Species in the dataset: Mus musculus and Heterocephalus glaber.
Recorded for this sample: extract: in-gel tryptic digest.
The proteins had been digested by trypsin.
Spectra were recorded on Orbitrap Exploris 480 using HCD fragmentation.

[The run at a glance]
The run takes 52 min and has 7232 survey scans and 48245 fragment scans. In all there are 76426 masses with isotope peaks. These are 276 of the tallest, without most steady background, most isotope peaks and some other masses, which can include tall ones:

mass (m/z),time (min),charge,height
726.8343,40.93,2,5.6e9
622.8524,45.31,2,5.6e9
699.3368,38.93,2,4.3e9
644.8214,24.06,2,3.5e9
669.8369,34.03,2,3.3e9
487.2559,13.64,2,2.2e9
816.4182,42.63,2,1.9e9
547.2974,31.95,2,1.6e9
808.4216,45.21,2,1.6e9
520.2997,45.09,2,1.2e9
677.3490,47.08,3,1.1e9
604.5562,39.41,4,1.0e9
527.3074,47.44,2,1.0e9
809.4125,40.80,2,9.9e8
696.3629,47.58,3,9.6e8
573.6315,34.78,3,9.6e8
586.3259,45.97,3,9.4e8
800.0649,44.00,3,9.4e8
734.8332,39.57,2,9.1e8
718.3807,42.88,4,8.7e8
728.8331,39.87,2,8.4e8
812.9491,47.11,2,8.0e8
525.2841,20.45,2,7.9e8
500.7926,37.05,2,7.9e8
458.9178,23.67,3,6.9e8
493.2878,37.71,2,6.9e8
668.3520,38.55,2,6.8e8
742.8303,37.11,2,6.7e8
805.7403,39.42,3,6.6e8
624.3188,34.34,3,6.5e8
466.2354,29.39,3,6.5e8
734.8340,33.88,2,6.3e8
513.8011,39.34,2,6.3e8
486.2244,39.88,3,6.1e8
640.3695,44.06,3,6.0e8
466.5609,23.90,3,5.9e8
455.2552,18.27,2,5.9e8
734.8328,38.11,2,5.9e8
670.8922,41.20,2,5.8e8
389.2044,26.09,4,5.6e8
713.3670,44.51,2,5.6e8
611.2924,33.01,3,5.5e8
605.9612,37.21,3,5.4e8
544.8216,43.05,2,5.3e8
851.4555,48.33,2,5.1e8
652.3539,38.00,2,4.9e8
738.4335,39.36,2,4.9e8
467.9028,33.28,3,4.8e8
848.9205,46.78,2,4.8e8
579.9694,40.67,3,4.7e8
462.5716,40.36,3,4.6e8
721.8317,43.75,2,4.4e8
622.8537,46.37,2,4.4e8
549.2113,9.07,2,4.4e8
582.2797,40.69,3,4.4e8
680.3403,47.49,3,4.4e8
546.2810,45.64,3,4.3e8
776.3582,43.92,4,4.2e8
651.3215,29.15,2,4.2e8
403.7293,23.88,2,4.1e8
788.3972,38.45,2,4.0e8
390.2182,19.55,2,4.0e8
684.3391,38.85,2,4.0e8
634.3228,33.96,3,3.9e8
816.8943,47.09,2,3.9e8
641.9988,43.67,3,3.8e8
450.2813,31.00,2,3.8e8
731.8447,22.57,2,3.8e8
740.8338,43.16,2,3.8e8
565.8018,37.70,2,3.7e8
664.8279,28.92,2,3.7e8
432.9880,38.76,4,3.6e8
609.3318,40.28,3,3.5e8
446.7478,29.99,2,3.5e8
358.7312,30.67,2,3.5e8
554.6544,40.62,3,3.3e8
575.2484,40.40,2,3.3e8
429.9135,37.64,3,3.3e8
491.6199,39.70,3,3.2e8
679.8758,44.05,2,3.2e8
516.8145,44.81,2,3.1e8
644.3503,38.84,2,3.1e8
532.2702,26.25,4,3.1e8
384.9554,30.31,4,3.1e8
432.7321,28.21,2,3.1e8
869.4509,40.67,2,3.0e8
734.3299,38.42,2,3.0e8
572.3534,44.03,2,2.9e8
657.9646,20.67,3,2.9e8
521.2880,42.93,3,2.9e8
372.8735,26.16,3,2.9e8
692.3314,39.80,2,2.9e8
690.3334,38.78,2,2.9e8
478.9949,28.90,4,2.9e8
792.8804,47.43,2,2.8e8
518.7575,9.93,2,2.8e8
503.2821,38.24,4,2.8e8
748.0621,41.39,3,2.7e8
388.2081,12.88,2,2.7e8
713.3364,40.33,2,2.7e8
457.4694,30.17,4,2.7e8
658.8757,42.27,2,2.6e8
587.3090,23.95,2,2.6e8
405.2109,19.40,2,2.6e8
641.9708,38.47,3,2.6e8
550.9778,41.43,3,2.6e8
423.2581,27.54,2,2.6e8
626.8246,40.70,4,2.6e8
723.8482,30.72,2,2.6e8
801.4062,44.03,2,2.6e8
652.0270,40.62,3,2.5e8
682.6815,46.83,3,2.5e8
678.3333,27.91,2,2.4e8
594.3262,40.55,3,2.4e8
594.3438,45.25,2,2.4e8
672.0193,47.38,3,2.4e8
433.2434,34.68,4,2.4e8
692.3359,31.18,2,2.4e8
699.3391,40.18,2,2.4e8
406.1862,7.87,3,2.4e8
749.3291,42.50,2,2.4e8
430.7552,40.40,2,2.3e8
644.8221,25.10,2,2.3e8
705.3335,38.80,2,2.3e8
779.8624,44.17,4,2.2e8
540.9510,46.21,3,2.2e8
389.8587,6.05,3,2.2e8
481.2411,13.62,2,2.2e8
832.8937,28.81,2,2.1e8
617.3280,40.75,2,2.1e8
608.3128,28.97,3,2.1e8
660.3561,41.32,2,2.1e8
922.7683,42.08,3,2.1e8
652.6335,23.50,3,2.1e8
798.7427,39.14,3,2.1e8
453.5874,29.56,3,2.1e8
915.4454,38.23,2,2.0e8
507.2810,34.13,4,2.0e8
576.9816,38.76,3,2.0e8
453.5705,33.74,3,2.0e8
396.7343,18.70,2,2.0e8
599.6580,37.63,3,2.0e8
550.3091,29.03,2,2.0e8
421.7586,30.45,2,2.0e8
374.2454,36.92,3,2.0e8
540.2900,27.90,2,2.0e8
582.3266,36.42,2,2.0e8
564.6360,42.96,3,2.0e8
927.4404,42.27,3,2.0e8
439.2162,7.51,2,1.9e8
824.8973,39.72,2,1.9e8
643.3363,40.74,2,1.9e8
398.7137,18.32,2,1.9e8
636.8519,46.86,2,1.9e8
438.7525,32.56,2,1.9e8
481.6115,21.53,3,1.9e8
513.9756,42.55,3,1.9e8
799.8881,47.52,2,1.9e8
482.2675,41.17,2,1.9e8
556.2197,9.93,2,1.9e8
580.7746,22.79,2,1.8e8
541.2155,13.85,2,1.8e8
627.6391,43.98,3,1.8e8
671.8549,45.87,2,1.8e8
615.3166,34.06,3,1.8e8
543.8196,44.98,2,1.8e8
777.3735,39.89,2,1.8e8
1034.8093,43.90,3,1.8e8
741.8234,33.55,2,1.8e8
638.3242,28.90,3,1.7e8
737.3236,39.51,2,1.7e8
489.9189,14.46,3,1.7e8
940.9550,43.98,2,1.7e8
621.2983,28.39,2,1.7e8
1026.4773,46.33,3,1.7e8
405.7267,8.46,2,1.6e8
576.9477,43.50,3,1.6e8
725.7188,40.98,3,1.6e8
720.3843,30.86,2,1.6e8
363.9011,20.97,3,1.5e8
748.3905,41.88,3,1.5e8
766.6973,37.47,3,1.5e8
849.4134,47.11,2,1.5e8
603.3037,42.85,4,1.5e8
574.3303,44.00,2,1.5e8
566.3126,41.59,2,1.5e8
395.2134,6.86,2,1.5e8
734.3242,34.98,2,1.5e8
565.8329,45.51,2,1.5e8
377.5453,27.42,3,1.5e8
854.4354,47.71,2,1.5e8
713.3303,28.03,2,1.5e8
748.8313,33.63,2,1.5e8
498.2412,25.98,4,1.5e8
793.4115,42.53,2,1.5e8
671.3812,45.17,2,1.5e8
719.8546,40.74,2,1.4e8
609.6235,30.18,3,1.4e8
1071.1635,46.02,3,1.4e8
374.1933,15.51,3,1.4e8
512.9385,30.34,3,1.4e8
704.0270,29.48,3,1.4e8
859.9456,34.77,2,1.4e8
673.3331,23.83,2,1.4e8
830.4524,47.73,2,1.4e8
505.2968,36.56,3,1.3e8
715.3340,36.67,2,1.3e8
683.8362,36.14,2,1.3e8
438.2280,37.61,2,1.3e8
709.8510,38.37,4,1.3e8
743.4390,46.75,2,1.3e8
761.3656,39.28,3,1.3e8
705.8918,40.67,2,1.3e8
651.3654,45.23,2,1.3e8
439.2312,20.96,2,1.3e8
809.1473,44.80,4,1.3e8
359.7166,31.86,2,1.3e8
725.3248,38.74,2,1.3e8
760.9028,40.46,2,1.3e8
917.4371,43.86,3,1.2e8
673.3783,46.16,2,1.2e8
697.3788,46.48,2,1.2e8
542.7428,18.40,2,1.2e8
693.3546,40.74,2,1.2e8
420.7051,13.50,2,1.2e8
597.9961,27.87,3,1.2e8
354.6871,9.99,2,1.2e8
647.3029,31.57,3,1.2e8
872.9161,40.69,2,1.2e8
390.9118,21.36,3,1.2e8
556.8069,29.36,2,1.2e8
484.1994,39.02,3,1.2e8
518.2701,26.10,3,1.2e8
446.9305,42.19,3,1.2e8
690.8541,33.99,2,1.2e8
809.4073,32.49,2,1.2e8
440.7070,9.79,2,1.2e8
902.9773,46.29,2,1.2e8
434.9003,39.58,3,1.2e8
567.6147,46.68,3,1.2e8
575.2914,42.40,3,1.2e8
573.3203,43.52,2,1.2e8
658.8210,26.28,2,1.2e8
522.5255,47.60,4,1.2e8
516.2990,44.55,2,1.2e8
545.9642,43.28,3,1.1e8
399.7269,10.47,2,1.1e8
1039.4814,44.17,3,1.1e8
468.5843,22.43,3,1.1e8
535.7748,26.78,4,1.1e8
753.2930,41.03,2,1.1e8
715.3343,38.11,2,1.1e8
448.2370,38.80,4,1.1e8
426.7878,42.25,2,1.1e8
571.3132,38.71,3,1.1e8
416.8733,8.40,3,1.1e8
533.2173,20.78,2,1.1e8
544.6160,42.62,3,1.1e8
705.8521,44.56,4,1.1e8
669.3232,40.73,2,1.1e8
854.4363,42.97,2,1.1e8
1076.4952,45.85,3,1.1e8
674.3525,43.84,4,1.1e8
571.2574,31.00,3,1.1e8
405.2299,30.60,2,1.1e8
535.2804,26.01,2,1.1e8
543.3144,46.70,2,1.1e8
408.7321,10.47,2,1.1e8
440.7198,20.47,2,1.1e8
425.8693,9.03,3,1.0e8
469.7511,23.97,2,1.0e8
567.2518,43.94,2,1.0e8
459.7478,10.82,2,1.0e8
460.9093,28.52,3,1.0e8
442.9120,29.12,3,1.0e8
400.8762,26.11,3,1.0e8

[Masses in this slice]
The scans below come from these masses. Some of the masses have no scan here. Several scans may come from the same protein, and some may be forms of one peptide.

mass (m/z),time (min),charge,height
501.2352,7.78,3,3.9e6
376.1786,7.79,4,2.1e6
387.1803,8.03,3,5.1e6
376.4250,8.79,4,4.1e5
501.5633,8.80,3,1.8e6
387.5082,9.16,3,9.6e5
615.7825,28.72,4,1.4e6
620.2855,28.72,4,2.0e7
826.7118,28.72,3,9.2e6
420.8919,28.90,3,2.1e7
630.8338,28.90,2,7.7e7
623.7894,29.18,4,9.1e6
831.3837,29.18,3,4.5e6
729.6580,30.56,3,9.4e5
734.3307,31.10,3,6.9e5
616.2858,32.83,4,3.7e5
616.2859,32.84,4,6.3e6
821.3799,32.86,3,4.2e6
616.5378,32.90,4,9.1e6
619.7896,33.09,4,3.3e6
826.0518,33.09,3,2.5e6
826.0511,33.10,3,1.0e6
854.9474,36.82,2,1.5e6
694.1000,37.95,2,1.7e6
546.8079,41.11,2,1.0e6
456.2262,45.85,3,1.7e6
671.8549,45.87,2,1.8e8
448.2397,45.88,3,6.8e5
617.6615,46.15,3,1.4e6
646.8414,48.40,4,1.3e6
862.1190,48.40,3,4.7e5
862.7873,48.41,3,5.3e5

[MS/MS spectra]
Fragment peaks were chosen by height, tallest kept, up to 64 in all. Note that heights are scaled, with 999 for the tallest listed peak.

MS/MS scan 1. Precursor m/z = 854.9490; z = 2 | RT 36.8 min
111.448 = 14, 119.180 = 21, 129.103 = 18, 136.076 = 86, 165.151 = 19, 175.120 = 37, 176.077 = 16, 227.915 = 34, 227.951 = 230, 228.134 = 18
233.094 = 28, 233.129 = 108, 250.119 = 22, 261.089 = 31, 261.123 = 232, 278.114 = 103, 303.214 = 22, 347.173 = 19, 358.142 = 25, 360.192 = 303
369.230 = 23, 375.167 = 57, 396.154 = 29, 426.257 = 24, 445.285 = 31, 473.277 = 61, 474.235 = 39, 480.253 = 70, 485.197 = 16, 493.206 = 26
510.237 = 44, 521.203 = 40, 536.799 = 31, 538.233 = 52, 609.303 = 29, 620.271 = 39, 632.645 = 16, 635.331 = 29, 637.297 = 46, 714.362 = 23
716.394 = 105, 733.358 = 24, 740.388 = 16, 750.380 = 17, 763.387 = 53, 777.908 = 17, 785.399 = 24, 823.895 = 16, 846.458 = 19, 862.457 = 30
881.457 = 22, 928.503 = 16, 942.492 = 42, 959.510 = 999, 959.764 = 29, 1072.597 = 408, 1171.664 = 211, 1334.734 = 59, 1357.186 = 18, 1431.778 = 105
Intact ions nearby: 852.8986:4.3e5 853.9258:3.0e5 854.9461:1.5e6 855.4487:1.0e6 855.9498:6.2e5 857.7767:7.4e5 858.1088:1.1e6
What it could be:
1. YNPYVLPVQC(+71.04)TGKR | likely, 70%
2. anything else | unlikely, 30%
From: Sodium/potassium-transporting ATPase subunit beta (GW7_09541, G5CB51, Heterocephalus glaber), if the peptide is right
Peak labels:
  136.076 Y immonium
  175.120 y1
  228.134 VQ internal
  233.129 PY-28 internal
  250.119 a2
  261.089 b2-17
  261.123 PY internal
  278.114 b2
  303.214 y2
  347.173 a3
  358.142 b3-17
  360.192 PYV internal
  375.167 b3
  473.277 PYVL internal
  474.235 NPYV internal
  480.253 y8^2
  510.237 a4
  521.203 b4-17
  536.799 y9^2
  538.233 b4
  609.303 a5
  620.271 b5-17
  635.331 y5
  637.297 b5
  716.394 y12^2
  733.358 b6-17
  750.380 b6
  763.387 y6
  862.457 y7
  928.503 b8-18
  942.492 y8-17
  959.510 y8
  1072.597 y9
  1171.664 y10
  1334.734 y11
  1431.778 y12

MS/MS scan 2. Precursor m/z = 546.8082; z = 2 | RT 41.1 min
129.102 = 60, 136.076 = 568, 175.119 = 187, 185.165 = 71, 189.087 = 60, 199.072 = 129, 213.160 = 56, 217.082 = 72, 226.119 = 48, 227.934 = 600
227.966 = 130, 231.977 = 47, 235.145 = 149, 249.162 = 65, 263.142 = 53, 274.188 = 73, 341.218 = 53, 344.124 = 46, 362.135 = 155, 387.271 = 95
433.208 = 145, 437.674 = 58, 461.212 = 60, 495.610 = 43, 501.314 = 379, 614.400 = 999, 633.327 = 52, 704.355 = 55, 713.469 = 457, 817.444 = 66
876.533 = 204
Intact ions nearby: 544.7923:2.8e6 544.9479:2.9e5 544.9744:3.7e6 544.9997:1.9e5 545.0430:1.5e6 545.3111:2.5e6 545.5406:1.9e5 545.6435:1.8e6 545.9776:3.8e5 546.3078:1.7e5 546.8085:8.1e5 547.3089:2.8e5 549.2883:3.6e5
What it could be:
1. ESYVLNIVR | confident, 99%
From: Sodium/potassium-transporting ATPase subunit beta (GW7_09541, G5CB51, Heterocephalus glaber)
Peak labels:
  136.076 Y immonium
  175.119 y1
  185.165 VL-28 internal
  189.087 a2
  199.072 b2-18
  213.160 VL internal
  217.082 b2
  235.145 YV-28 internal
  263.142 YV internal
  274.188 y2
  341.218 LNI internal
  362.135 b3-18
  387.271 y3
  501.314 y4
  614.400 y5
  713.469 y6
  876.533 y7

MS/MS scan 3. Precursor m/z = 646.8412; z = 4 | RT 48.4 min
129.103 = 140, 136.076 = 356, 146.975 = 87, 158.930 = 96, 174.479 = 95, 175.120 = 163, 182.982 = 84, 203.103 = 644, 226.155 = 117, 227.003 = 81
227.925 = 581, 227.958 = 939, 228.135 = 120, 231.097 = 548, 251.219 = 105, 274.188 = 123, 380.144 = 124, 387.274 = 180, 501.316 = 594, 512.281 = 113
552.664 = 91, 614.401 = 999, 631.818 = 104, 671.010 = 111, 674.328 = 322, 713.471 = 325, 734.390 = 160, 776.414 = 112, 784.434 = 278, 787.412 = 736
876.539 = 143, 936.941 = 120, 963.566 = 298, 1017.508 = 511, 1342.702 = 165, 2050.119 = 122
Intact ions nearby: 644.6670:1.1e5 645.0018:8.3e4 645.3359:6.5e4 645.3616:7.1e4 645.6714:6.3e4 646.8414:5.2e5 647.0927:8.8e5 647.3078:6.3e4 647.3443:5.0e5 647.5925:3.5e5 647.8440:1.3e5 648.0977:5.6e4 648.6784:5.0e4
Compared with scan 2, this peptide measures about 1491.73 Da heavier. Shared peaks include that scan's y1, y2, y3, y4, y5, y6 and y7.
What it could be:
1. TEISFRPADPKSYESYVLNIVR | confident, 99%
From: Sodium/potassium-transporting ATPase subunit beta (GW7_09541, G5CB51, Heterocephalus glaber)
Peak labels:
  136.076 Y immonium
  175.120 y1
  203.103 a2
  226.155 PK internal
  228.135 LN internal
  231.097 b2
  274.188 y2
  380.144 SYE internal
  387.274 y3
  501.316 y4
  614.401 y5
  713.471 y6
  734.390 b6
  784.434 y13^2
  876.539 y7
  963.566 y8
  1017.508 b9
  1342.702 y11

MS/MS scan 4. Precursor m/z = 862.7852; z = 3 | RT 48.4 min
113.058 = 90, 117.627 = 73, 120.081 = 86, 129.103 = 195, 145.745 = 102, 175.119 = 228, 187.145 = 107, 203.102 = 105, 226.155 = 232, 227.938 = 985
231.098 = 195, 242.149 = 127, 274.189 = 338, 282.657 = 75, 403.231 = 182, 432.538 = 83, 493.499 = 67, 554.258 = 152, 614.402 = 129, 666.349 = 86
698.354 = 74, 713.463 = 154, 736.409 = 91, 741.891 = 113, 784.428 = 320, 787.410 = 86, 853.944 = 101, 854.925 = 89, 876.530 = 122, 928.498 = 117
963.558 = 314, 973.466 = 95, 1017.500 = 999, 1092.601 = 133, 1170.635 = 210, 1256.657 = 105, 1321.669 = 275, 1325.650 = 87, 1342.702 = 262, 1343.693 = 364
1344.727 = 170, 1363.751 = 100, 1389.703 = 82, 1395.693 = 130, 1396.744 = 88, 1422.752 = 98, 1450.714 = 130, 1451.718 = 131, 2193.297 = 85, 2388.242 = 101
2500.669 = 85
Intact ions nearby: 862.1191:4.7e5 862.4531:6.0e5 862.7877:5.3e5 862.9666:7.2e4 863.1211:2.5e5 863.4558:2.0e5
What it could be:
1. TEISFRPADPKSYESYVLNIVR picked at isotope +2 | probable, 90%
From: Sodium/potassium-transporting ATPase subunit beta (GW7_09541, G5CB51, Heterocephalus glaber)
Peak labels:
  120.081 F immonium
  175.119 y1
  203.102 a2
  231.098 b2
  274.189 y2
  614.402 y5
  713.463 y6
  784.428 y13^2
  854.925 b15^2
  876.530 y7
  963.558 y8
  1017.500 b9
  1092.601 y9
  1325.650 y11-17
  1342.702 y11

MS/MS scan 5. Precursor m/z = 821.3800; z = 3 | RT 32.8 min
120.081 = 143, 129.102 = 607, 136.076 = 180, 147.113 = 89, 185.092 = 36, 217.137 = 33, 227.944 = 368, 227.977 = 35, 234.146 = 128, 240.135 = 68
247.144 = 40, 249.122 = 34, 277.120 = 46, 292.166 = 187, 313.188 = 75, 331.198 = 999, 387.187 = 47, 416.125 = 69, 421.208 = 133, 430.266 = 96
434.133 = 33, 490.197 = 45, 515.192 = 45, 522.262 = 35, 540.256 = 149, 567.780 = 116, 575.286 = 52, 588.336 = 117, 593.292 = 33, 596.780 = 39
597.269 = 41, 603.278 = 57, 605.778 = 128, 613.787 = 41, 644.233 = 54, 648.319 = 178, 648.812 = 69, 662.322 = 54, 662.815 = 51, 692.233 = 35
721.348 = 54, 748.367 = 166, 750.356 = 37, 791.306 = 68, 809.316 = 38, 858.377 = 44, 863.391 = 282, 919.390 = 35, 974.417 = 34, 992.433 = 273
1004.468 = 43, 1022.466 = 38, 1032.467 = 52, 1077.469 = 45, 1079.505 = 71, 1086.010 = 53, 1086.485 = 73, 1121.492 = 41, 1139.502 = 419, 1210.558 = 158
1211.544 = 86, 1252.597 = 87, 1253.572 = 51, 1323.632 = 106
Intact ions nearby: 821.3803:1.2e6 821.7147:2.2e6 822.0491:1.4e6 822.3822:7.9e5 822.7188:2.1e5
What it could be:
1. YKETAQKDDMIFEDC(+57.02)GTVPSK | confident, 99%
From: Sodium/potassium-transporting ATPase subunit beta (GW7_09541, G5CB51, Heterocephalus glaber)
Peak labels:
  120.081 F immonium
  129.102 y1-18
  136.076 Y immonium
  147.113 y1
  185.092 PS internal
  234.146 y2
  249.122 FE-28 internal
  277.120 FE internal
  292.166 b2
  313.188 y3-18
  331.198 y3
  421.208 b3
  430.266 y4
  434.133 DC(+57.02)GT internal
  490.197 KDDM internal
  522.262 b4
  540.256 b9^2
  575.286 b5-18
  588.336 y6
  593.292 b5
  596.780 b10-18^2
  597.269 b10-17^2
  605.778 b10^2
  662.322 b11^2
  721.348 b6
  748.367 y7
  863.391 y8
  974.417 y9-18
  992.433 y9
  1077.469 y19-17^2
  1079.505 b9
  1121.492 y10-18
  1139.502 y10
  1210.558 b10
  1252.597 y11
  1323.632 b11

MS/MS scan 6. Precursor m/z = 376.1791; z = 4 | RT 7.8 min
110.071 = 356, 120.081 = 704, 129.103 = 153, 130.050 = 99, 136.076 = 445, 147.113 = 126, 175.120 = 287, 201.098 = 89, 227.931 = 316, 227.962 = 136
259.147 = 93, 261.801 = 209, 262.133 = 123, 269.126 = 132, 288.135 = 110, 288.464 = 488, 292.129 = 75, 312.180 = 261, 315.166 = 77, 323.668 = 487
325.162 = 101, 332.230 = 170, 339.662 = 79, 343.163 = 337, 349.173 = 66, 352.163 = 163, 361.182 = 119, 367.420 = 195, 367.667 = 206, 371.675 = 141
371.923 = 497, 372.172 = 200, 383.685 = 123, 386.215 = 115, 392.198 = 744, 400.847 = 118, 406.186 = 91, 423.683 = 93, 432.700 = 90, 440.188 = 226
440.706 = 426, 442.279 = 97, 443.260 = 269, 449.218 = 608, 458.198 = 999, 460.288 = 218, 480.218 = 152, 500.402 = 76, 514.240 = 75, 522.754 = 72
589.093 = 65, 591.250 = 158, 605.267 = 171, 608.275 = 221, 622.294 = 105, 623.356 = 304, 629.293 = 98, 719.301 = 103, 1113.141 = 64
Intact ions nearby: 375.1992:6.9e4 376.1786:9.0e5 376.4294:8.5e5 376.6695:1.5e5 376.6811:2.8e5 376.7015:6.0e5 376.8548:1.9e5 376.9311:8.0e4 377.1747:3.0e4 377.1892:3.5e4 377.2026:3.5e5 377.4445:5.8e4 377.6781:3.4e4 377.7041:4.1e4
What it could be:
1. ERGDFNHERGER | confident, 99%
From: Sodium/potassium-transporting ATPase subunit beta (GW7_09541, G5CB51, Heterocephalus glaber)
Peak labels:
  110.071 H immonium
  120.081 F immonium
  175.120 y1
  259.147 y4^2
  261.801 y6^3
  269.126 b2-17
  323.668 y5^2
  325.162 b3-18
  361.182 y3
  371.675 p-18^4
  371.923 p-17^4
  372.172 p-17^4 isotope
  383.685 y6-17^2
  392.198 y6^2
  406.186 y10^3
  440.188 b4-18
  440.706 y7-17^2
  449.218 y7^2
  458.198 b4
  514.240 y8-17^2
  522.754 y8^2
  591.250 b10-17^2
  605.267 b5
  629.293 y5-17
  719.301 b6

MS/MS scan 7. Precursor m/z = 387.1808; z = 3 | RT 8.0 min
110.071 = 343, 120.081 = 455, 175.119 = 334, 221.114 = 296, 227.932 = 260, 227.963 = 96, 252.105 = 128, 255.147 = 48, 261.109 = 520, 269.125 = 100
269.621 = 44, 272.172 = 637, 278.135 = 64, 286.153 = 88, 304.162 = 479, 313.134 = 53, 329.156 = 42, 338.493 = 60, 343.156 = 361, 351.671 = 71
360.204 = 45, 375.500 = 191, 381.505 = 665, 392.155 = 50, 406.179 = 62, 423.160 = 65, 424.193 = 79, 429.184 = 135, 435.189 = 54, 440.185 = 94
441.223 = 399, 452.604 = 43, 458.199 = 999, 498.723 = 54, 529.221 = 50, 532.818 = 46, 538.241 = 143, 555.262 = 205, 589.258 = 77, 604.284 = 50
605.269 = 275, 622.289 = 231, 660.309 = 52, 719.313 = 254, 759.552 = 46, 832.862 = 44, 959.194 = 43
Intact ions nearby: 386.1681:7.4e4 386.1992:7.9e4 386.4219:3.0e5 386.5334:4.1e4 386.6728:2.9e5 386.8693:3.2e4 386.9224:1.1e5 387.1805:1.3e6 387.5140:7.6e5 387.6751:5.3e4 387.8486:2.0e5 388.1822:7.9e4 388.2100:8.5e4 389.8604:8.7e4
Against scan 6, the neutral mass is about 342.17 Da lighter. The peaks in common include that scan's b4, b5, b6 and y1. Shifted by that mass, divided by the ion's charge: scan 6's y6^2 to 221.114 (y3^2 here), y7^2 to 278.135 (y4^2 here), y8^2 to 351.671 (y5^2 here).
What it could be:
1. ERGDFNHER | confident, 99%
From: Sodium/potassium-transporting ATPase subunit beta (GW7_09541, G5CB51, Heterocephalus glaber)
Peak labels:
  110.071 H immonium
  120.081 F immonium
  175.119 y1
  221.114 y3^2
  269.125 b2-17
  269.621 y4-17^2
  278.135 y4^2
  286.153 b2
  304.162 y2
  329.156 RGD internal
  343.156 y5-17^2
  351.671 y5^2
  381.505 p-17^3
  424.193 y3-17
  429.184 y7-17^2
  440.185 b4-18
  441.223 y3
  458.199 b4
  538.241 y4-17
  555.262 y4
  605.269 b5
  719.313 b6

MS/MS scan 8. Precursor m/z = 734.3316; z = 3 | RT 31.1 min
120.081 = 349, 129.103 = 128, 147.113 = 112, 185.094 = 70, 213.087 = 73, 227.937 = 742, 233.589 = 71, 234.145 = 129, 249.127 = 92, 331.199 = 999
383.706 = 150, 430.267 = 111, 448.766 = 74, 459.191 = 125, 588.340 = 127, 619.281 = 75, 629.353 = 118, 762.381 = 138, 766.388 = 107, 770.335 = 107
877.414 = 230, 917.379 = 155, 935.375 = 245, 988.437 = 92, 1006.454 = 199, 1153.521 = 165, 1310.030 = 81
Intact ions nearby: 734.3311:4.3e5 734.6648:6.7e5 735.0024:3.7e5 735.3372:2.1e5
Compared with scan 5, the neutral mass is about 261.15 Da lighter. Recurring here: scan 5's y1, y2, y3, y4 and y6.
What it could be:
1. ETAQKDDM(+15.99)IFEDC(+71.04)GTVPSK | probable, 90%
From: Sodium/potassium-transporting ATPase subunit beta (GW7_09541, G5CB51, Heterocephalus glaber)
Peak labels:
  120.081 F immonium
  129.103 y1-18
  147.113 y1
  185.094 PS internal
  213.087 b2-18
  234.145 y2
  331.199 y3
  430.267 y4
  459.191 b8-18^2
  588.340 y6
  762.381 y7
  770.335 b7-18
  877.414 y8
  917.379 b8-18
  935.375 b8
  988.437 y9-18
  1006.454 y9
  1153.521 y10

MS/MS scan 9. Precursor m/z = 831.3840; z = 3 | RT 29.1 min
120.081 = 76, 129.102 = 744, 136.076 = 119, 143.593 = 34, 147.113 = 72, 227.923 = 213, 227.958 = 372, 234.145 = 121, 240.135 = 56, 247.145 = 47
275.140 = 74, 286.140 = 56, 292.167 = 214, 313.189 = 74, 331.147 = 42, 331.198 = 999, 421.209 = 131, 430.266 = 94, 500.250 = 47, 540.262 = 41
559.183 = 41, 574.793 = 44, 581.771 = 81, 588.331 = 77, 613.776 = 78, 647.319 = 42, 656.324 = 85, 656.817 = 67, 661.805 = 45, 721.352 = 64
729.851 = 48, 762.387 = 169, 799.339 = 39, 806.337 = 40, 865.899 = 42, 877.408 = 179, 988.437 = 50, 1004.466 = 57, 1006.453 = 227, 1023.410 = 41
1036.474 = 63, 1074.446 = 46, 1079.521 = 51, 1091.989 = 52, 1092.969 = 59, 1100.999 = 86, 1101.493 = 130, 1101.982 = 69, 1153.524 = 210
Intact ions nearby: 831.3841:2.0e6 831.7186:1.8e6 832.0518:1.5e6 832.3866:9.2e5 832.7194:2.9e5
Against scan 8, this peptide measures about 291.16 Da heavier. Shared peaks include that scan's y2, y3, y4, y6, y7, y8, y9 and y10.
What it could be:
1. YKETAQKDDM(+15.99)IFEDC(+71.04)GTVPSK | probable, 90%
From: Sodium/potassium-transporting ATPase subunit beta (GW7_09541, G5CB51, Heterocephalus glaber)
Peak labels:
  120.081 F immonium
  129.102 y1-18
  136.076 Y immonium
  147.113 y1
  234.145 y2
  275.140 b2-17
  292.167 b2
  313.189 y3-18
  331.198 y3
  421.209 b3
  430.266 y4
  540.262 b9^2
  588.331 y6
  613.776 b10^2
  661.805 b11-17^2
  721.352 b6
  762.387 y7
  865.899 b14^2
  877.408 y8
  988.437 y9-18
  1006.453 y9
  1036.474 y18^2
  1079.521 b9
  1091.989 y19-18^2
  1100.999 y19^2
  1101.493 y19^2 isotope
  1153.524 y10

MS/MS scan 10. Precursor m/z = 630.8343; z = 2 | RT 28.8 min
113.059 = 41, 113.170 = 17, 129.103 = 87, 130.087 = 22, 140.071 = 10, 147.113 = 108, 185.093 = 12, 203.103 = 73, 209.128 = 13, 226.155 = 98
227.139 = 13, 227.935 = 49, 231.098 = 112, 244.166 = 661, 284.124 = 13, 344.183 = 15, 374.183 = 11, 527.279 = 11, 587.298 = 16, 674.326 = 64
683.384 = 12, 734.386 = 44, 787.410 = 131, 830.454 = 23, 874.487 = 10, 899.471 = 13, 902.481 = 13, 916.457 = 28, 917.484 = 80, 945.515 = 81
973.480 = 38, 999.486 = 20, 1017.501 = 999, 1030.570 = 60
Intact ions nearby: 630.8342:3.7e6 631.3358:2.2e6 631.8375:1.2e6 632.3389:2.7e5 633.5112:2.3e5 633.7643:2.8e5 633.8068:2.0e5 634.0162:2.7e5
Relative to scan 3, this peptide measures about 1323.68 Da lighter. Recurring here: scan 3's b2, b6 and b9.
What it could be:
1. TEISFRPADPK | confident, 99%
From: Sodium/potassium-transporting ATPase subunit beta (GW7_09541, G5CB51, Heterocephalus glaber)
Peak labels:
  129.103 y1-18
  130.087 y1-17
  147.113 y1
  203.103 a2
  226.155 y2-18
  227.139 y2-17
  231.098 b2
  244.166 y2
  284.124 PAD internal
  344.183 b3
  527.279 y5
  683.384 y6
  734.386 b6
  830.454 y7
  899.471 y8-18
  902.481 b8
  917.484 y8
  999.486 b9-18
  1017.501 b9
  1030.570 y9

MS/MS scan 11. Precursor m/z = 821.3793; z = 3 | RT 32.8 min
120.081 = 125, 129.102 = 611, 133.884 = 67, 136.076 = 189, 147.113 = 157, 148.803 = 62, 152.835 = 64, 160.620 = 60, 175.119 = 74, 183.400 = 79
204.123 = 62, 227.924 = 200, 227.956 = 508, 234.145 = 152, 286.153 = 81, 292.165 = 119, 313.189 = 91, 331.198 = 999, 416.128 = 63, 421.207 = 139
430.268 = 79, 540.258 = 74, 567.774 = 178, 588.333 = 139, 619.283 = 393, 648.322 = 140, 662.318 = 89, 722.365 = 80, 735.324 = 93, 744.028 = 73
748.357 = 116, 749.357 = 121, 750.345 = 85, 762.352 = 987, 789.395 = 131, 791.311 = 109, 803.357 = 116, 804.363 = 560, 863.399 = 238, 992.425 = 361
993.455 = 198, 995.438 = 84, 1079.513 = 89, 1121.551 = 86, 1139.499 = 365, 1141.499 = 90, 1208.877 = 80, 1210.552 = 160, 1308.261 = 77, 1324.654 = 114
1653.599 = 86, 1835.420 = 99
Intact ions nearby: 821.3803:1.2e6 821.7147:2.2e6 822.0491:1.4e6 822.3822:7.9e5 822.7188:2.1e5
Same precursor as scan 5 and at about the same time. Shared peaks include scan 5's y2, y3, y4, y6, y7, y8, y9 and y10.
What it could be:
1. YKETAQKDDMIFEDC(+57.02)GTVPSK | confident, 99%
From: Sodium/potassium-transporting ATPase subunit beta (GW7_09541, G5CB51, Heterocephalus glaber)
Peak labels:
  120.081 F immonium
  129.102 y1-18
  136.076 Y immonium
  147.113 y1
  234.145 y2
  286.153 y6-17^2
  292.165 b2
  313.189 y3-18
  331.198 y3
  421.207 b3
  430.268 y4
  540.258 b9^2
  588.333 y6
  662.318 b11^2
  748.357 y7
  863.399 y8
  992.425 y9
  1079.513 b9
  1139.499 y10
  1141.499 y20-17^2
  1210.552 b10

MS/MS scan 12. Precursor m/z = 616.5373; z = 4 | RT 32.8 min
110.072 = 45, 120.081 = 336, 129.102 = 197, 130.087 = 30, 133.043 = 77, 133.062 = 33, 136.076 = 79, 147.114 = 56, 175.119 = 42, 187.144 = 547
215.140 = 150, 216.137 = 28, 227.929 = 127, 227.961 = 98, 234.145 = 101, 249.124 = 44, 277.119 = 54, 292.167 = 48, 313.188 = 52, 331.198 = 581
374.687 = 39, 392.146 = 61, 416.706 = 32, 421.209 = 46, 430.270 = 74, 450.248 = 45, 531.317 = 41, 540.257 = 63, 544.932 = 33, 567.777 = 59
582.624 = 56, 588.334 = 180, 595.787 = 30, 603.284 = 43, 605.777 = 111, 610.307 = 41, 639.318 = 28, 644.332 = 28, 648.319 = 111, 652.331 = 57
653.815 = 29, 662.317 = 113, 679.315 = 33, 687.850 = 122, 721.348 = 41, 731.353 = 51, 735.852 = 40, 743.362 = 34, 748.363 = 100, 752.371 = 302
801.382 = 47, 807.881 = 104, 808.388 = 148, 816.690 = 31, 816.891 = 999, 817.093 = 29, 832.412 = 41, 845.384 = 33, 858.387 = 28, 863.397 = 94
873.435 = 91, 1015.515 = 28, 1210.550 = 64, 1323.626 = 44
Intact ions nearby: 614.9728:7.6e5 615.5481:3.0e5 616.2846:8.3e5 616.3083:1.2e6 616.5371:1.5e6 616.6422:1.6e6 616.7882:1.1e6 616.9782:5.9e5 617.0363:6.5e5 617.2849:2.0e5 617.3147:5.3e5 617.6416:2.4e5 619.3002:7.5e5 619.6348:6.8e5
What it could be:
1. YKETAQKDDMIFEDC(+57.02)GTVPSK picked at isotope +1 | confident, 99%
From: Sodium/potassium-transporting ATPase subunit beta (GW7_09541, G5CB51, Heterocephalus glaber)
Peak labels:
  120.081 F immonium
  129.102 y1-18
  130.087 y1-17
  133.043 C(cam) immonium
  136.076 Y immonium
  147.114 y1
  216.137 y2-18
  234.145 y2
  292.167 b2
  313.188 y3-18
  331.198 y3
  374.687 y7^2
  392.146 FED internal
  416.706 b7-17^2
  421.209 b3
  430.270 y4
  531.317 y5
  540.257 b9^2
  588.334 y6
  605.777 b10^2
  653.815 b11-17^2
  662.317 b11^2
  721.348 b6
  731.353 y7-17
  735.852 b12^2
  748.363 y7
  832.412 b7-17
  845.384 y8-18
  863.397 y8
  1210.550 b10
  1323.626 b11

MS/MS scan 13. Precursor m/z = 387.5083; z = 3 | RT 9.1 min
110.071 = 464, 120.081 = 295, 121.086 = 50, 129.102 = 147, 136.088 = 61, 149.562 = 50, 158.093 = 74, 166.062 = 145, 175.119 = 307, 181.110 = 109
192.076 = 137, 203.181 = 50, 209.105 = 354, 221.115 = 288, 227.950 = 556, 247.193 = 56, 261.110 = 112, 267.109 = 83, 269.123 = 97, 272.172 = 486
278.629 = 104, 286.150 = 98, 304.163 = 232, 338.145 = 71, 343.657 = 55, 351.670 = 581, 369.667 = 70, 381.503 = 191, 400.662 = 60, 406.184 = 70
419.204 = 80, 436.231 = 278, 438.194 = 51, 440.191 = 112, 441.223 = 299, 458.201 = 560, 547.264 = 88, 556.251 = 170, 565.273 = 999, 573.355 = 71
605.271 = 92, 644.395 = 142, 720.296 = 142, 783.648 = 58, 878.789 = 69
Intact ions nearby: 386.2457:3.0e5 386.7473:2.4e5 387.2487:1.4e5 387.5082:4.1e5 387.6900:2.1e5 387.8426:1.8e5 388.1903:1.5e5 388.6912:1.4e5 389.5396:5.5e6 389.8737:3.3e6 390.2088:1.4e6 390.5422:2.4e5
Relative to scan 7, the neutral mass is about 0.98 Da heavier. Shared peaks include scan 7's b2, b4, b5, y1, y2, y3 and y3^2. Moved by the same mass, divided by the ion's charge: scan 7's b6 to 720.296, y4 to 556.251, y4^2 to 278.629.
What it could be:
1. ERGDFN(+0.98)HER | confident, 99%
From: Sodium/potassium-transporting ATPase subunit beta (GW7_09541, G5CB51, Heterocephalus glaber)
Peak labels:
  110.071 H immonium
  120.081 F immonium
  121.086 F immonium isotope
  158.093 y1-17
  175.119 y1
  221.115 y3^2
  267.109 HE internal
  269.123 b2-17
  278.629 y4^2
  286.150 b2
  304.163 y2
  381.503 p-18^3
  440.191 b4-18
  441.223 y3
  458.201 b4
  556.251 y4
  605.271 b5
  720.296 b6

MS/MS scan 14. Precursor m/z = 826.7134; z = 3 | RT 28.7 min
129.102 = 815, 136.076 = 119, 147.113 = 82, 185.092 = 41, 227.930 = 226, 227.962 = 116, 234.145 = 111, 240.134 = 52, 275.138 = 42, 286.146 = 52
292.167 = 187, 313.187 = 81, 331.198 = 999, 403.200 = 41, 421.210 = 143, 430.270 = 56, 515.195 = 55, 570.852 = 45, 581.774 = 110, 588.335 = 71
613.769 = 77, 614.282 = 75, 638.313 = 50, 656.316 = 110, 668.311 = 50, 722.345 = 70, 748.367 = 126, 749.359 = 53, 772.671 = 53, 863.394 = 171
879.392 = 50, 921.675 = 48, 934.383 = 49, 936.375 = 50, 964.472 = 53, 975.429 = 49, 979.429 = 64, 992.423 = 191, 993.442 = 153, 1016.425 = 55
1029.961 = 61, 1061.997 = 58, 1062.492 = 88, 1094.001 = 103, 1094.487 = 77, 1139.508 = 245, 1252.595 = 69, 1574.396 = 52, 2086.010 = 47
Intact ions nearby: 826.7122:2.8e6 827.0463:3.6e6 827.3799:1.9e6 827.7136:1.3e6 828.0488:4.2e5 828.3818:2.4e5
Relative to scan 9, this peptide measures about 14.01 Da lighter. Recurring here: that scan's b2, b3, b10^2, y1, y2, y3, y4 and y6. Shifted by that mass: scan 9's y7 to 748.367, y8 to 863.394, y10 to 1139.508.
What it could be:
1. YKETAQKDDM(+15.99)IFEDC(+57.02)GTVPSK | confident, 99%
From: Sodium/potassium-transporting ATPase subunit beta (GW7_09541, G5CB51, Heterocephalus glaber)
Peak labels:
  129.102 y1-18
  136.076 Y immonium
  147.113 y1
  185.092 PS internal
  234.145 y2
  275.138 b2-17
  292.167 b2
  313.187 y3-18
  331.198 y3
  403.200 b3-18
  421.210 b3
  430.270 y4
  588.335 y6
  613.769 b10^2
  748.367 y7
  863.394 y8
  879.392 y15^2
  964.472 b8
  1016.425 b17-17^2
  1139.508 y10
  1252.595 y11

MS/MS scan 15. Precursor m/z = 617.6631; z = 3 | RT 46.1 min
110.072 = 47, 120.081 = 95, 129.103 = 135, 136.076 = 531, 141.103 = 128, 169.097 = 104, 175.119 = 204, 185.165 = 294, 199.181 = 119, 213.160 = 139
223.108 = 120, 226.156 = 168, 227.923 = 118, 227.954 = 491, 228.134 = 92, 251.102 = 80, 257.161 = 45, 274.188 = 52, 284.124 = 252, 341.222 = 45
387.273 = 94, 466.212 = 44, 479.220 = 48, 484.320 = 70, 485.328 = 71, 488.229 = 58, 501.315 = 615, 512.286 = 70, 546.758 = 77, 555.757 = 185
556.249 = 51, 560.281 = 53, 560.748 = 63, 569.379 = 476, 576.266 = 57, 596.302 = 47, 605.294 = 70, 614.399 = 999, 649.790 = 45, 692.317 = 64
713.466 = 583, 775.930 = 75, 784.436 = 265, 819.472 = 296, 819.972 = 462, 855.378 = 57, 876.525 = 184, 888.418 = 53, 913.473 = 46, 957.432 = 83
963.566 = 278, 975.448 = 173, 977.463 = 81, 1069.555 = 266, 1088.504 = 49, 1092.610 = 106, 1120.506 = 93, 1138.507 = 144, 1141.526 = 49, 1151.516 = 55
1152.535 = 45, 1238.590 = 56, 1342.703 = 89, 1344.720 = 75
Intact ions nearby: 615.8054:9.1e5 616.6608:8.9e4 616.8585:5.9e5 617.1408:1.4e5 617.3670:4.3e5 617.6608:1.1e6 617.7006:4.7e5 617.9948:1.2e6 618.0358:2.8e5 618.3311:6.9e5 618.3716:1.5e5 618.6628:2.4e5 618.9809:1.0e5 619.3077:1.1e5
Relative to scan 3, this peptide measures about 733.37 Da lighter. Shared peaks include that scan's y3, y4, y5, y6, y7, y8, y11 and y13^2.
What it could be:
1. PADPKSYESYVLNIVR | confident, 99%
From: Sodium/potassium-transporting ATPase subunit beta (GW7_09541, G5CB51, Heterocephalus glaber)
Peak labels:
  136.076 Y immonium
  141.103 a2
  169.097 b2
  175.119 y1
  185.165 VL-28 internal
  213.160 VL internal
  223.108 SY-28 internal
  226.156 PK internal
  228.134 LN internal
  251.102 SY internal
  257.161 y2-17
  274.188 y2
  284.124 b3
  341.222 LNI internal
  387.273 y3
  479.220 b9-18^2
  488.229 b9^2
  501.315 y4
  560.748 b10-18^2
  596.302 b6
  605.294 PKSYE internal
  614.399 y5
  713.466 y6
  784.436 y13^2
  876.525 y7
  888.418 b8
  957.432 b9-18
  963.566 y8
  975.448 b9
  1092.610 y9
  1120.506 b10-18
  1138.507 b10
  1342.703 y11

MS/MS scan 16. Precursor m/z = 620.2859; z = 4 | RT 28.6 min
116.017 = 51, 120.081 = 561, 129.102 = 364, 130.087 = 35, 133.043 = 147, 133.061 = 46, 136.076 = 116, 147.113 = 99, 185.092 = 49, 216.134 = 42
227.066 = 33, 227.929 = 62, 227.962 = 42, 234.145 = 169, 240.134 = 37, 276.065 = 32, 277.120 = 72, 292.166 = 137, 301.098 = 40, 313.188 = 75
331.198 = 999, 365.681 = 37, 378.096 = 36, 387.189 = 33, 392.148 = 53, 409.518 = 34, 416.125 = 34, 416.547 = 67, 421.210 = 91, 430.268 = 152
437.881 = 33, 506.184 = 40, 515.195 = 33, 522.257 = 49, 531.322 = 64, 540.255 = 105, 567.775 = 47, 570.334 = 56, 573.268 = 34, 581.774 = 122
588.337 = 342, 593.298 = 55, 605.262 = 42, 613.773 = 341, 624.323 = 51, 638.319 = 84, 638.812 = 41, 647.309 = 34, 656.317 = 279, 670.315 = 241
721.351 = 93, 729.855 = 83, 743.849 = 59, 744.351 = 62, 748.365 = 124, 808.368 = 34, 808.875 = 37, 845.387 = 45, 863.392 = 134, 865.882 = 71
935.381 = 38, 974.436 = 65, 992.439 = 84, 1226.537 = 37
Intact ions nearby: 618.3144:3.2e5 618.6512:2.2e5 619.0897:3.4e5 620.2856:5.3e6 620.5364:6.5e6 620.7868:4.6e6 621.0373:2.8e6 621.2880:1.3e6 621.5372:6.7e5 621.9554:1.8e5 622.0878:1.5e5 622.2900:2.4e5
The same neutral mass as scan 14, in a different charge state and at about the same time. The peaks in common include that scan's b10^2, y1, y2, y3, y4, y6, y7 and y8.
What it could be:
1. YKETAQKDDM(+15.99)IFEDC(+57.02)GTVPSK | confident, 99%
From: Sodium/potassium-transporting ATPase subunit beta (GW7_09541, G5CB51, Heterocephalus glaber)
Peak labels:
  120.081 F immonium
  129.102 y1-18
  130.087 y1-17
  133.043 C(cam) immonium
  136.076 Y immonium
  147.113 y1
  185.092 PS internal
  216.134 y2-18
  234.145 y2
  276.065 DC(+57.02) internal
  277.120 FE internal
  292.166 b2
  313.188 y3-18
  331.198 y3
  365.681 y7-18^2
  378.096 DDM(+15.99) internal
  392.148 FED internal
  409.518 b10^3
  421.210 b3
  430.268 y4
  522.257 b4
  540.255 b9^2
  588.337 y6
  593.298 b5
  605.262 b10-17^2
  613.773 b10^2
  670.315 b11^2
  721.351 b6
  743.849 b12^2
  744.351 b12^2 isotope
  748.365 y7
  808.368 b13^2
  808.875 b13^2 isotope
  845.387 y8-18
  863.392 y8
  865.882 b14^2
  974.436 y9-18
  992.439 y9
  1226.537 b10

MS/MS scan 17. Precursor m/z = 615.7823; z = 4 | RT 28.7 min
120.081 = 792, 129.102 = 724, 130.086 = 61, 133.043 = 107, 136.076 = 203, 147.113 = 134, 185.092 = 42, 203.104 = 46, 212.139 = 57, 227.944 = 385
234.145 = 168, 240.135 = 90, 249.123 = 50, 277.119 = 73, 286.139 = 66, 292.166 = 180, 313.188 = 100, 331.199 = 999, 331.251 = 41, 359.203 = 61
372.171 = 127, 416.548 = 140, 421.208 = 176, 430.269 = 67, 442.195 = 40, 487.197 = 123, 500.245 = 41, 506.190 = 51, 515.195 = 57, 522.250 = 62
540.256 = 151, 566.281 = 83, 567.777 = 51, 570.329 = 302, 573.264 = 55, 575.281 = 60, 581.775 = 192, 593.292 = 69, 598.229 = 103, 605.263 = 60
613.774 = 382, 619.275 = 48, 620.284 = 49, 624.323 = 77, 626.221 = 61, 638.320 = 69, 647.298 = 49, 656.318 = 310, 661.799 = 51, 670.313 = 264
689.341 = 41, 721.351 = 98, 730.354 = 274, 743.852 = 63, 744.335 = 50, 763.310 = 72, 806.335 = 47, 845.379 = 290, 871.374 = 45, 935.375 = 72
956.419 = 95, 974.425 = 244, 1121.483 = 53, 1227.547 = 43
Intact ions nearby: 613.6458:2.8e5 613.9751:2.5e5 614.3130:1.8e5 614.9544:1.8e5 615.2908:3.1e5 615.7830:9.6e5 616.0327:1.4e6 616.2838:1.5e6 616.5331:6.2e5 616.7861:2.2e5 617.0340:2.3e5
Against scan 16, this peptide measures about 18.01 Da lighter. Shared peaks include that scan's b9^2, b10^2, b11^2, b12^2, y1, y2, y3 and y4. Moved by the same mass: scan 16's y6 to 570.329, y7 to 730.354, y8 to 845.379, y9 to 974.425.
What it could be:
1. YKETAQKDDM(+15.99)IFEDC(+57.02)GT(-18.01)VPSK | probable, 85%
2. anything else | unlikely, 15%
From: Sodium/potassium-transporting ATPase subunit beta (GW7_09541, G5CB51, Heterocephalus glaber)
Peak labels:
  120.081 F immonium
  129.102 y1-18
  130.086 y1-17
  133.043 C(cam) immonium
  136.076 Y immonium
  147.113 y1
  185.092 PS internal
  234.145 y2
  240.135 GT(-18.01)V internal
  249.123 FE-28 internal
  277.119 FE internal
  292.166 b2
  313.188 y3-18
  331.199 y3
  421.208 b3
  430.269 y4
  506.190 KDDM(+15.99) internal
  522.250 b4
  540.256 b9^2
  570.329 y6
  575.281 b5-18
  593.292 b5
  605.263 b10-17^2
  613.774 b10^2
  661.799 b11-17^2
  670.313 b11^2
  721.351 b6
  730.354 y7
  743.852 b12^2
  806.335 y14^2
  845.379 y8
  956.419 y9-18
  974.425 y9
  1121.483 y10

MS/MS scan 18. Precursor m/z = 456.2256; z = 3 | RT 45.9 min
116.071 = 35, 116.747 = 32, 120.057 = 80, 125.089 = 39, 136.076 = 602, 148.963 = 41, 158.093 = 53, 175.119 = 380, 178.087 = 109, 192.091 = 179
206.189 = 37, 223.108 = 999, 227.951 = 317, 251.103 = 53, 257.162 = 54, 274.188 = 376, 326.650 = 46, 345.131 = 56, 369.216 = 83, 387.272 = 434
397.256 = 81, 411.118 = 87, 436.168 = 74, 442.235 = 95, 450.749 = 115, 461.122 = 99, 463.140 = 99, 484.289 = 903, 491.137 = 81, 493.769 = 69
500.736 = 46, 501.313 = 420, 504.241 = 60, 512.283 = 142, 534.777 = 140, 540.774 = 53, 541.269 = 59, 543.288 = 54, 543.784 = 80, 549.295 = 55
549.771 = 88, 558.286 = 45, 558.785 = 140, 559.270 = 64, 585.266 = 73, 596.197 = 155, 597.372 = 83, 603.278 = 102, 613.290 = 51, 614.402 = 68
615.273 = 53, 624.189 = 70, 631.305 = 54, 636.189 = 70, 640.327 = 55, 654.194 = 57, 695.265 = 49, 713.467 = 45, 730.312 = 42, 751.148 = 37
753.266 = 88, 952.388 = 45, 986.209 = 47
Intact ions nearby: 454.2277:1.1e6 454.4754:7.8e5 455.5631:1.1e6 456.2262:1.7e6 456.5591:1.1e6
Compared with scan 2, the neutral mass is about 274.05 Da heavier. The peaks in common include that scan's y1, y2, y3, y4, y5 and y6. Shifted by that mass: that scan's b2 to 491.137 (b4 here).
What it could be:
1. SYESYVLNIVR with an aluminium ion in place of three protons (+23.958 Da); the site is not settled | probable, 90%
From: Sodium/potassium-transporting ATPase subunit beta (GW7_09541, G5CB51, Heterocephalus glaber)
Peak labels:
  136.076 Y immonium
  158.093 y1-17
  175.119 y1
  223.108 a2
  251.103 b2
  257.162 y2-17
  274.188 y2
  387.272 y3
  463.140 a4
  484.289 y4-17
  491.137 b4
  501.313 y4
  558.785 y9^2
  597.372 y5-17
  614.402 y5
  631.305 y10-18^2
  636.189 b5-18
  654.194 b5
  713.467 y6
  753.266 b6

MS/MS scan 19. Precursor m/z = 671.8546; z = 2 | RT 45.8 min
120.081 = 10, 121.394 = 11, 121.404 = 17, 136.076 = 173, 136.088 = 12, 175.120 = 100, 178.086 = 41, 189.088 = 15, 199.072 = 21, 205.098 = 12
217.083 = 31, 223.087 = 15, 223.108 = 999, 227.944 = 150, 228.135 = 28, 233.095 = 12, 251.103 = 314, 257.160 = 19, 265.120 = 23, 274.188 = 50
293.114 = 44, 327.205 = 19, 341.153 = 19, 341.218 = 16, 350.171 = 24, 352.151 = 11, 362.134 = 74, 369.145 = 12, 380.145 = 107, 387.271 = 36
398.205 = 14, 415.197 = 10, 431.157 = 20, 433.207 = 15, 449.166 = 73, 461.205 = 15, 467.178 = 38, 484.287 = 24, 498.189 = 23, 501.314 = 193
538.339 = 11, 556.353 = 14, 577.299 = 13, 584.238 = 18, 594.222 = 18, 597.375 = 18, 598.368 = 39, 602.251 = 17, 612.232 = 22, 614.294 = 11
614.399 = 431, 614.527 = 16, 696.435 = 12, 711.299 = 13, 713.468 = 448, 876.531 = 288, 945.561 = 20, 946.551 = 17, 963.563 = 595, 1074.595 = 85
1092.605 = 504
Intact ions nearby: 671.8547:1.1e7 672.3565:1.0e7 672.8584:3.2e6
Compared with scan 18, this peptide measures about 23.96 Da lighter. Recurring here: scan 18's b2, y1, y2, y3, y4, y5 and y6. Moved by the same mass: scan 18's b4 to 467.178.
What it could be:
1. SYESYVLNIVR | confident, 99%
From: Sodium/potassium-transporting ATPase subunit beta (GW7_09541, G5CB51, Heterocephalus glaber)
Peak labels:
  136.076 Y immonium
  175.120 y1
  189.088 ES-28 internal
  199.072 ES-18 internal
  217.083 ES internal
  223.108 a2
  228.135 LN internal
  233.095 b2-18
  251.103 b2
  257.160 y2-17
  265.120 YE-28 internal
  274.188 y2
  293.114 YE internal
  327.205 VLN internal
  341.218 LNI internal
  350.171 SYV internal
  352.151 a3
  362.134 b3-18
  380.145 b3
  387.271 y3
  449.166 b4-18
  467.178 b4
  484.287 y4-17
  501.314 y4
  597.375 y5-17
  612.232 b5-18
  614.399 y5
  696.435 y6-17
  711.299 b6-18
  713.468 y6
  876.531 y7
  945.561 y8-18
  963.563 y8
  1074.595 y9-18
  1092.605 y9

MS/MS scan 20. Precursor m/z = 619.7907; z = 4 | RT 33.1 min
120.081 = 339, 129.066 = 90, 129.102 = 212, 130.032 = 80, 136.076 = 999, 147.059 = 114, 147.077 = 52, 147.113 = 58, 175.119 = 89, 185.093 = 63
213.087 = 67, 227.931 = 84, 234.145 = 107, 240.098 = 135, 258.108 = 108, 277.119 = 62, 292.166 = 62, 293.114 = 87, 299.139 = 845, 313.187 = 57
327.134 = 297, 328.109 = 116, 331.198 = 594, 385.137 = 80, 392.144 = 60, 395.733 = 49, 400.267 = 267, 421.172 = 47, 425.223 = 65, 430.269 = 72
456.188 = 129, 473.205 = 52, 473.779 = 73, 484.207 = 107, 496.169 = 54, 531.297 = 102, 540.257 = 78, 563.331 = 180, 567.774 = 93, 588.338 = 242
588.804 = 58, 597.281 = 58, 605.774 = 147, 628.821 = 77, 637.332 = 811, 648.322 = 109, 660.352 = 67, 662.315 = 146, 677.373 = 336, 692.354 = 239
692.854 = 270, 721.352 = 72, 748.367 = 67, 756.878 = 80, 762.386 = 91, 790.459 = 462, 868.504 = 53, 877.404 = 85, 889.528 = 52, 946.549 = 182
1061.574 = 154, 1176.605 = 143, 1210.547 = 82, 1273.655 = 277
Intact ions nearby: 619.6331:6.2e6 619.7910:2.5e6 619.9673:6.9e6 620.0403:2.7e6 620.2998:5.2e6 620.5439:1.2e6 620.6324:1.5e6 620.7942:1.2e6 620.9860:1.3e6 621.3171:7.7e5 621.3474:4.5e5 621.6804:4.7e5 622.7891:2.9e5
Compared with scan 5, the neutral mass is about 14.02 Da heavier. Recurring here: that scan's b10, b10^2, b11^2, y1, y2, y3, y4 and y6. Shifted by that mass: scan 5's y7 to 762.386, y8 to 877.404.
What it could be:
1. YKETAQKDDMIFEDC(+71.04)GTVPSK | probable, 90%
From: Sodium/potassium-transporting ATPase subunit beta (GW7_09541, G5CB51, Heterocephalus glaber)
Peak labels:
  120.081 F immonium
  129.102 y1-18
  136.076 Y immonium
  147.113 y1
  234.145 y2
  292.166 b2
  313.187 y3-18
  331.198 y3
  392.144 FED internal
  425.223 b7^2
  430.269 y4
  540.257 b9^2
  588.338 y6
  605.774 b10^2
  662.315 b11^2
  721.352 b6
  762.386 y7
  877.404 y8
  1210.547 b10

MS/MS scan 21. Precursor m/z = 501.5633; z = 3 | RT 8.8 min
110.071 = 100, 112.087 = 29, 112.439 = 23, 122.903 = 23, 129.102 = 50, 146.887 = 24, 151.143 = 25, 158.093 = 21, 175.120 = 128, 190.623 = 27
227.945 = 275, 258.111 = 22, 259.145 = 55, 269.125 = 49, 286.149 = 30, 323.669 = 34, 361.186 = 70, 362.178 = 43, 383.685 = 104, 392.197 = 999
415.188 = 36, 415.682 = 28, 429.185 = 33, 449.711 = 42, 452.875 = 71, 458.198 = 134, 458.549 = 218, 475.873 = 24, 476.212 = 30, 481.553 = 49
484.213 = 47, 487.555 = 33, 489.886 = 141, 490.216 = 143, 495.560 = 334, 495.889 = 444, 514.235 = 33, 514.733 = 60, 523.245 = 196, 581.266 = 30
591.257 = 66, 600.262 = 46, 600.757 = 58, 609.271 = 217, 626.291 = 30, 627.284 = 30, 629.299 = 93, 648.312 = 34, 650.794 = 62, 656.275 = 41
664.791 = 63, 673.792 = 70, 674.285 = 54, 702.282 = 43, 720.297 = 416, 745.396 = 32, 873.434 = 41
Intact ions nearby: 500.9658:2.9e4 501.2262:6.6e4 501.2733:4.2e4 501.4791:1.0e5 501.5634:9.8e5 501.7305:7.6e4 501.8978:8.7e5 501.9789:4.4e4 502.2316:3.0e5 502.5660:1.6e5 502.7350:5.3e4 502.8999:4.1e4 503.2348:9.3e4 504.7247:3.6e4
Relative to scan 6, the neutral mass is about 0.98 Da heavier. Shared peaks include scan 6's b4, y1, y3, y4^2, y5^2 and y6^2. Moved by the same mass, divided by the ion's charge: scan 6's b6 to 720.297, y7^2 to 449.711, y8^2 to 523.245.
What it could be:
1. ERGDFN(+0.98)HERGER | confident, 99%
From: Sodium/potassium-transporting ATPase subunit beta (GW7_09541, G5CB51, Heterocephalus glaber)
Peak labels:
  110.071 H immonium
  112.087 R-17 immonium
  158.093 y1-17
  175.120 y1
  259.145 y4^2
  269.125 b2-17
  286.149 b2
  323.669 y5^2
  361.186 y3
  383.685 y6-17^2
  392.197 y6^2
  429.185 b7^2
  449.711 y7^2
  458.198 b4
  458.549 y11^3
  495.560 p-18^3
  495.889 p-17^3
  514.235 y8-18^2
  514.733 y8-17^2
  523.245 y8^2
  591.257 b10-18^2
  600.262 b10^2
  600.757 y10-17^2
  609.271 y10^2
  629.299 y5-17
  656.275 b11-17^2
  664.791 b11^2
  702.282 b6-18
  720.297 b6

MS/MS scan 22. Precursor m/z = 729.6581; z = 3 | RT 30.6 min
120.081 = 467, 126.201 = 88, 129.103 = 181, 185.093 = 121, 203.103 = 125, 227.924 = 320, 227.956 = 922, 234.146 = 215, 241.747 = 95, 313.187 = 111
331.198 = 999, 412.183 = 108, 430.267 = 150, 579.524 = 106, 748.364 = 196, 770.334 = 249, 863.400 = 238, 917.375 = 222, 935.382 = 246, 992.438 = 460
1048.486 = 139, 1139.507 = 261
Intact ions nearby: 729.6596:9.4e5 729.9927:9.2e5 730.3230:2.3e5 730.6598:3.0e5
Compared with scan 8, the neutral mass is about 14.02 Da lighter. Shared peaks include that scan's b8, y2, y3 and y4. Shifted by that mass: scan 8's y7 to 748.364, y8 to 863.400, y9 to 992.438, y10 to 1139.507.
What it could be:
1. ETAQKDDM(+15.99)IFEDC(+57.02)GTVPSK | probable, 90%
From: Sodium/potassium-transporting ATPase subunit beta (GW7_09541, G5CB51, Heterocephalus glaber)
Peak labels:
  120.081 F immonium
  129.103 y1-18
  185.093 PS internal
  203.103 a2
  234.146 y2
  313.187 y3-18
  331.198 y3
  412.183 b4-18
  430.267 y4
  748.364 y7
  770.334 b7-18
  863.400 y8
  917.375 b8-18
  935.382 b8
  992.438 y9
  1139.507 y10

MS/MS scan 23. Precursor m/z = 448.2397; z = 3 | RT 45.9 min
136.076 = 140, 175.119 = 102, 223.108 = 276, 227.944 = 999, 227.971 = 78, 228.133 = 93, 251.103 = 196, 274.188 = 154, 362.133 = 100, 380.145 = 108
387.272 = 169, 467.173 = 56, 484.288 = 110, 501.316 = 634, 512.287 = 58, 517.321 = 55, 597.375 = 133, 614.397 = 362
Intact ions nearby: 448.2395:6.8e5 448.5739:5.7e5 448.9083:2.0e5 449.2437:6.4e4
Same neutral mass as scan 19, in a different charge state and at about the same time. Shared peaks include that scan's b2, b3, b4, y1, y2, y3, y4 and y5.
What it could be:
1. SYESYVLNIVR | confident, 99%
From: Sodium/potassium-transporting ATPase subunit beta (GW7_09541, G5CB51, Heterocephalus glaber)
Peak labels:
  136.076 Y immonium
  175.119 y1
  223.108 a2
  228.133 LN internal
  251.103 b2
  274.188 y2
  362.133 b3-18
  380.145 b3
  387.272 y3
  467.173 b4
  484.288 y4-17
  501.316 y4
  597.375 y5-17
  614.397 y5

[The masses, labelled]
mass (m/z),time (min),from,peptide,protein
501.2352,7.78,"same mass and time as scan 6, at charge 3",ERGDFNHERGER,Sodium/potassium-transporting ATPase subunit beta (G5CB51)
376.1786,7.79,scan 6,ERGDFNHERGER,Sodium/potassium-transporting ATPase subunit beta (G5CB51)
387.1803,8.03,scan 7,ERGDFNHER,Sodium/potassium-transporting ATPase subunit beta (G5CB51)
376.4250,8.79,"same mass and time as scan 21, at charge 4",ERGDFN(+0.98)HERGER,Sodium/potassium-transporting ATPase subunit beta (G5CB51)
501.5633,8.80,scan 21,ERGDFN(+0.98)HERGER,Sodium/potassium-transporting ATPase subunit beta (G5CB51)
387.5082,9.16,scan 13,ERGDFN(+0.98)HER,Sodium/potassium-transporting ATPase subunit beta (G5CB51)
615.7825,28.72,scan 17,YKETAQKDDM(+15.99)IFEDC(+57.02)GT(-18.01)VPSK,Sodium/potassium-transporting ATPase subunit beta (G5CB51)
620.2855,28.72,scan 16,YKETAQKDDM(+15.99)IFEDC(+57.02)GTVPSK,Sodium/potassium-transporting ATPase subunit beta (G5CB51)
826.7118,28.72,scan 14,YKETAQKDDM(+15.99)IFEDC(+57.02)GTVPSK,Sodium/potassium-transporting ATPase subunit beta (G5CB51)
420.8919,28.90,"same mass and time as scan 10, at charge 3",TEISFRPADPK,Sodium/potassium-transporting ATPase subunit beta (G5CB51)
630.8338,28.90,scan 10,TEISFRPADPK,Sodium/potassium-transporting ATPase subunit beta (G5CB51)
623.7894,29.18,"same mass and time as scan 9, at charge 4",YKETAQKDDM(+15.99)IFEDC(+71.04)GTVPSK,Sodium/potassium-transporting ATPase subunit beta (G5CB51)
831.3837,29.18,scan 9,YKETAQKDDM(+15.99)IFEDC(+71.04)GTVPSK,Sodium/potassium-transporting ATPase subunit beta (G5CB51)
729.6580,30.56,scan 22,ETAQKDDM(+15.99)IFEDC(+57.02)GTVPSK,Sodium/potassium-transporting ATPase subunit beta (G5CB51)
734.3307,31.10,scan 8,ETAQKDDM(+15.99)IFEDC(+71.04)GTVPSK,Sodium/potassium-transporting ATPase subunit beta (G5CB51)
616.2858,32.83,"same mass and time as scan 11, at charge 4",YKETAQKDDMIFEDC(+57.02)GTVPSK,Sodium/potassium-transporting ATPase subunit beta (G5CB51)
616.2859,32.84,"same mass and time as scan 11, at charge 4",YKETAQKDDMIFEDC(+57.02)GTVPSK,Sodium/potassium-transporting ATPase subunit beta (G5CB51)
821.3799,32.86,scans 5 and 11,YKETAQKDDMIFEDC(+57.02)GTVPSK,Sodium/potassium-transporting ATPase subunit beta (G5CB51)
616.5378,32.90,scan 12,YKETAQKDDMIFEDC(+57.02)GTVPSK picked at isotope +1,Sodium/potassium-transporting ATPase subunit beta (G5CB51)
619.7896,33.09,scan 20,YKETAQKDDMIFEDC(+71.04)GTVPSK,Sodium/potassium-transporting ATPase subunit beta (G5CB51)
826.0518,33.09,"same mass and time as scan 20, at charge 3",YKETAQKDDMIFEDC(+71.04)GTVPSK,Sodium/potassium-transporting ATPase subunit beta (G5CB51)
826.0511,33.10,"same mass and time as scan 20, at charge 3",YKETAQKDDMIFEDC(+71.04)GTVPSK,Sodium/potassium-transporting ATPase subunit beta (G5CB51)
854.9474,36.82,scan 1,YNPYVLPVQC(+71.04)TGKR (uncertain),"Sodium/potassium-transporting ATPase subunit beta (G5CB51), if the peptide is right"
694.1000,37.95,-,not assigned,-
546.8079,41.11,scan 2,ESYVLNIVR,Sodium/potassium-transporting ATPase subunit beta (G5CB51)
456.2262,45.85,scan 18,"SYESYVLNIVR and an aluminium ion in place of three protons (+23.958 Da), position not fixed by the fragments",Sodium/potassium-transporting ATPase subunit beta (G5CB51)
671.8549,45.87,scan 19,SYESYVLNIVR,Sodium/potassium-transporting ATPase subunit beta (G5CB51)
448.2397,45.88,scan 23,SYESYVLNIVR,Sodium/potassium-transporting ATPase subunit beta (G5CB51)
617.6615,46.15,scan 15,PADPKSYESYVLNIVR,Sodium/potassium-transporting ATPase subunit beta (G5CB51)
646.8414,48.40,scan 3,TEISFRPADPKSYESYVLNIVR,Sodium/potassium-transporting ATPase subunit beta (G5CB51)
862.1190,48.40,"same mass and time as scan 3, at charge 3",TEISFRPADPKSYESYVLNIVR,Sodium/potassium-transporting ATPase subunit beta (G5CB51)
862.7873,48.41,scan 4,TEISFRPADPKSYESYVLNIVR picked at isotope +2,Sodium/potassium-transporting ATPase subunit beta (G5CB51)

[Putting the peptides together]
- Scans 2, 3, 4, 5, 6, 7, 8, 9, 10, 11, 12, 13, 14, 15, 16, 17, 18, 19, 20, 21, 22 and 23: 9 peptides of Sodium/potassium-transporting ATPase subunit beta (GW7_09541, G5CB51, Heterocephalus glaber). These scans cover residues 86-107, 112-132 and 135-146 of its 309 residues. Scan 1 may belong here too.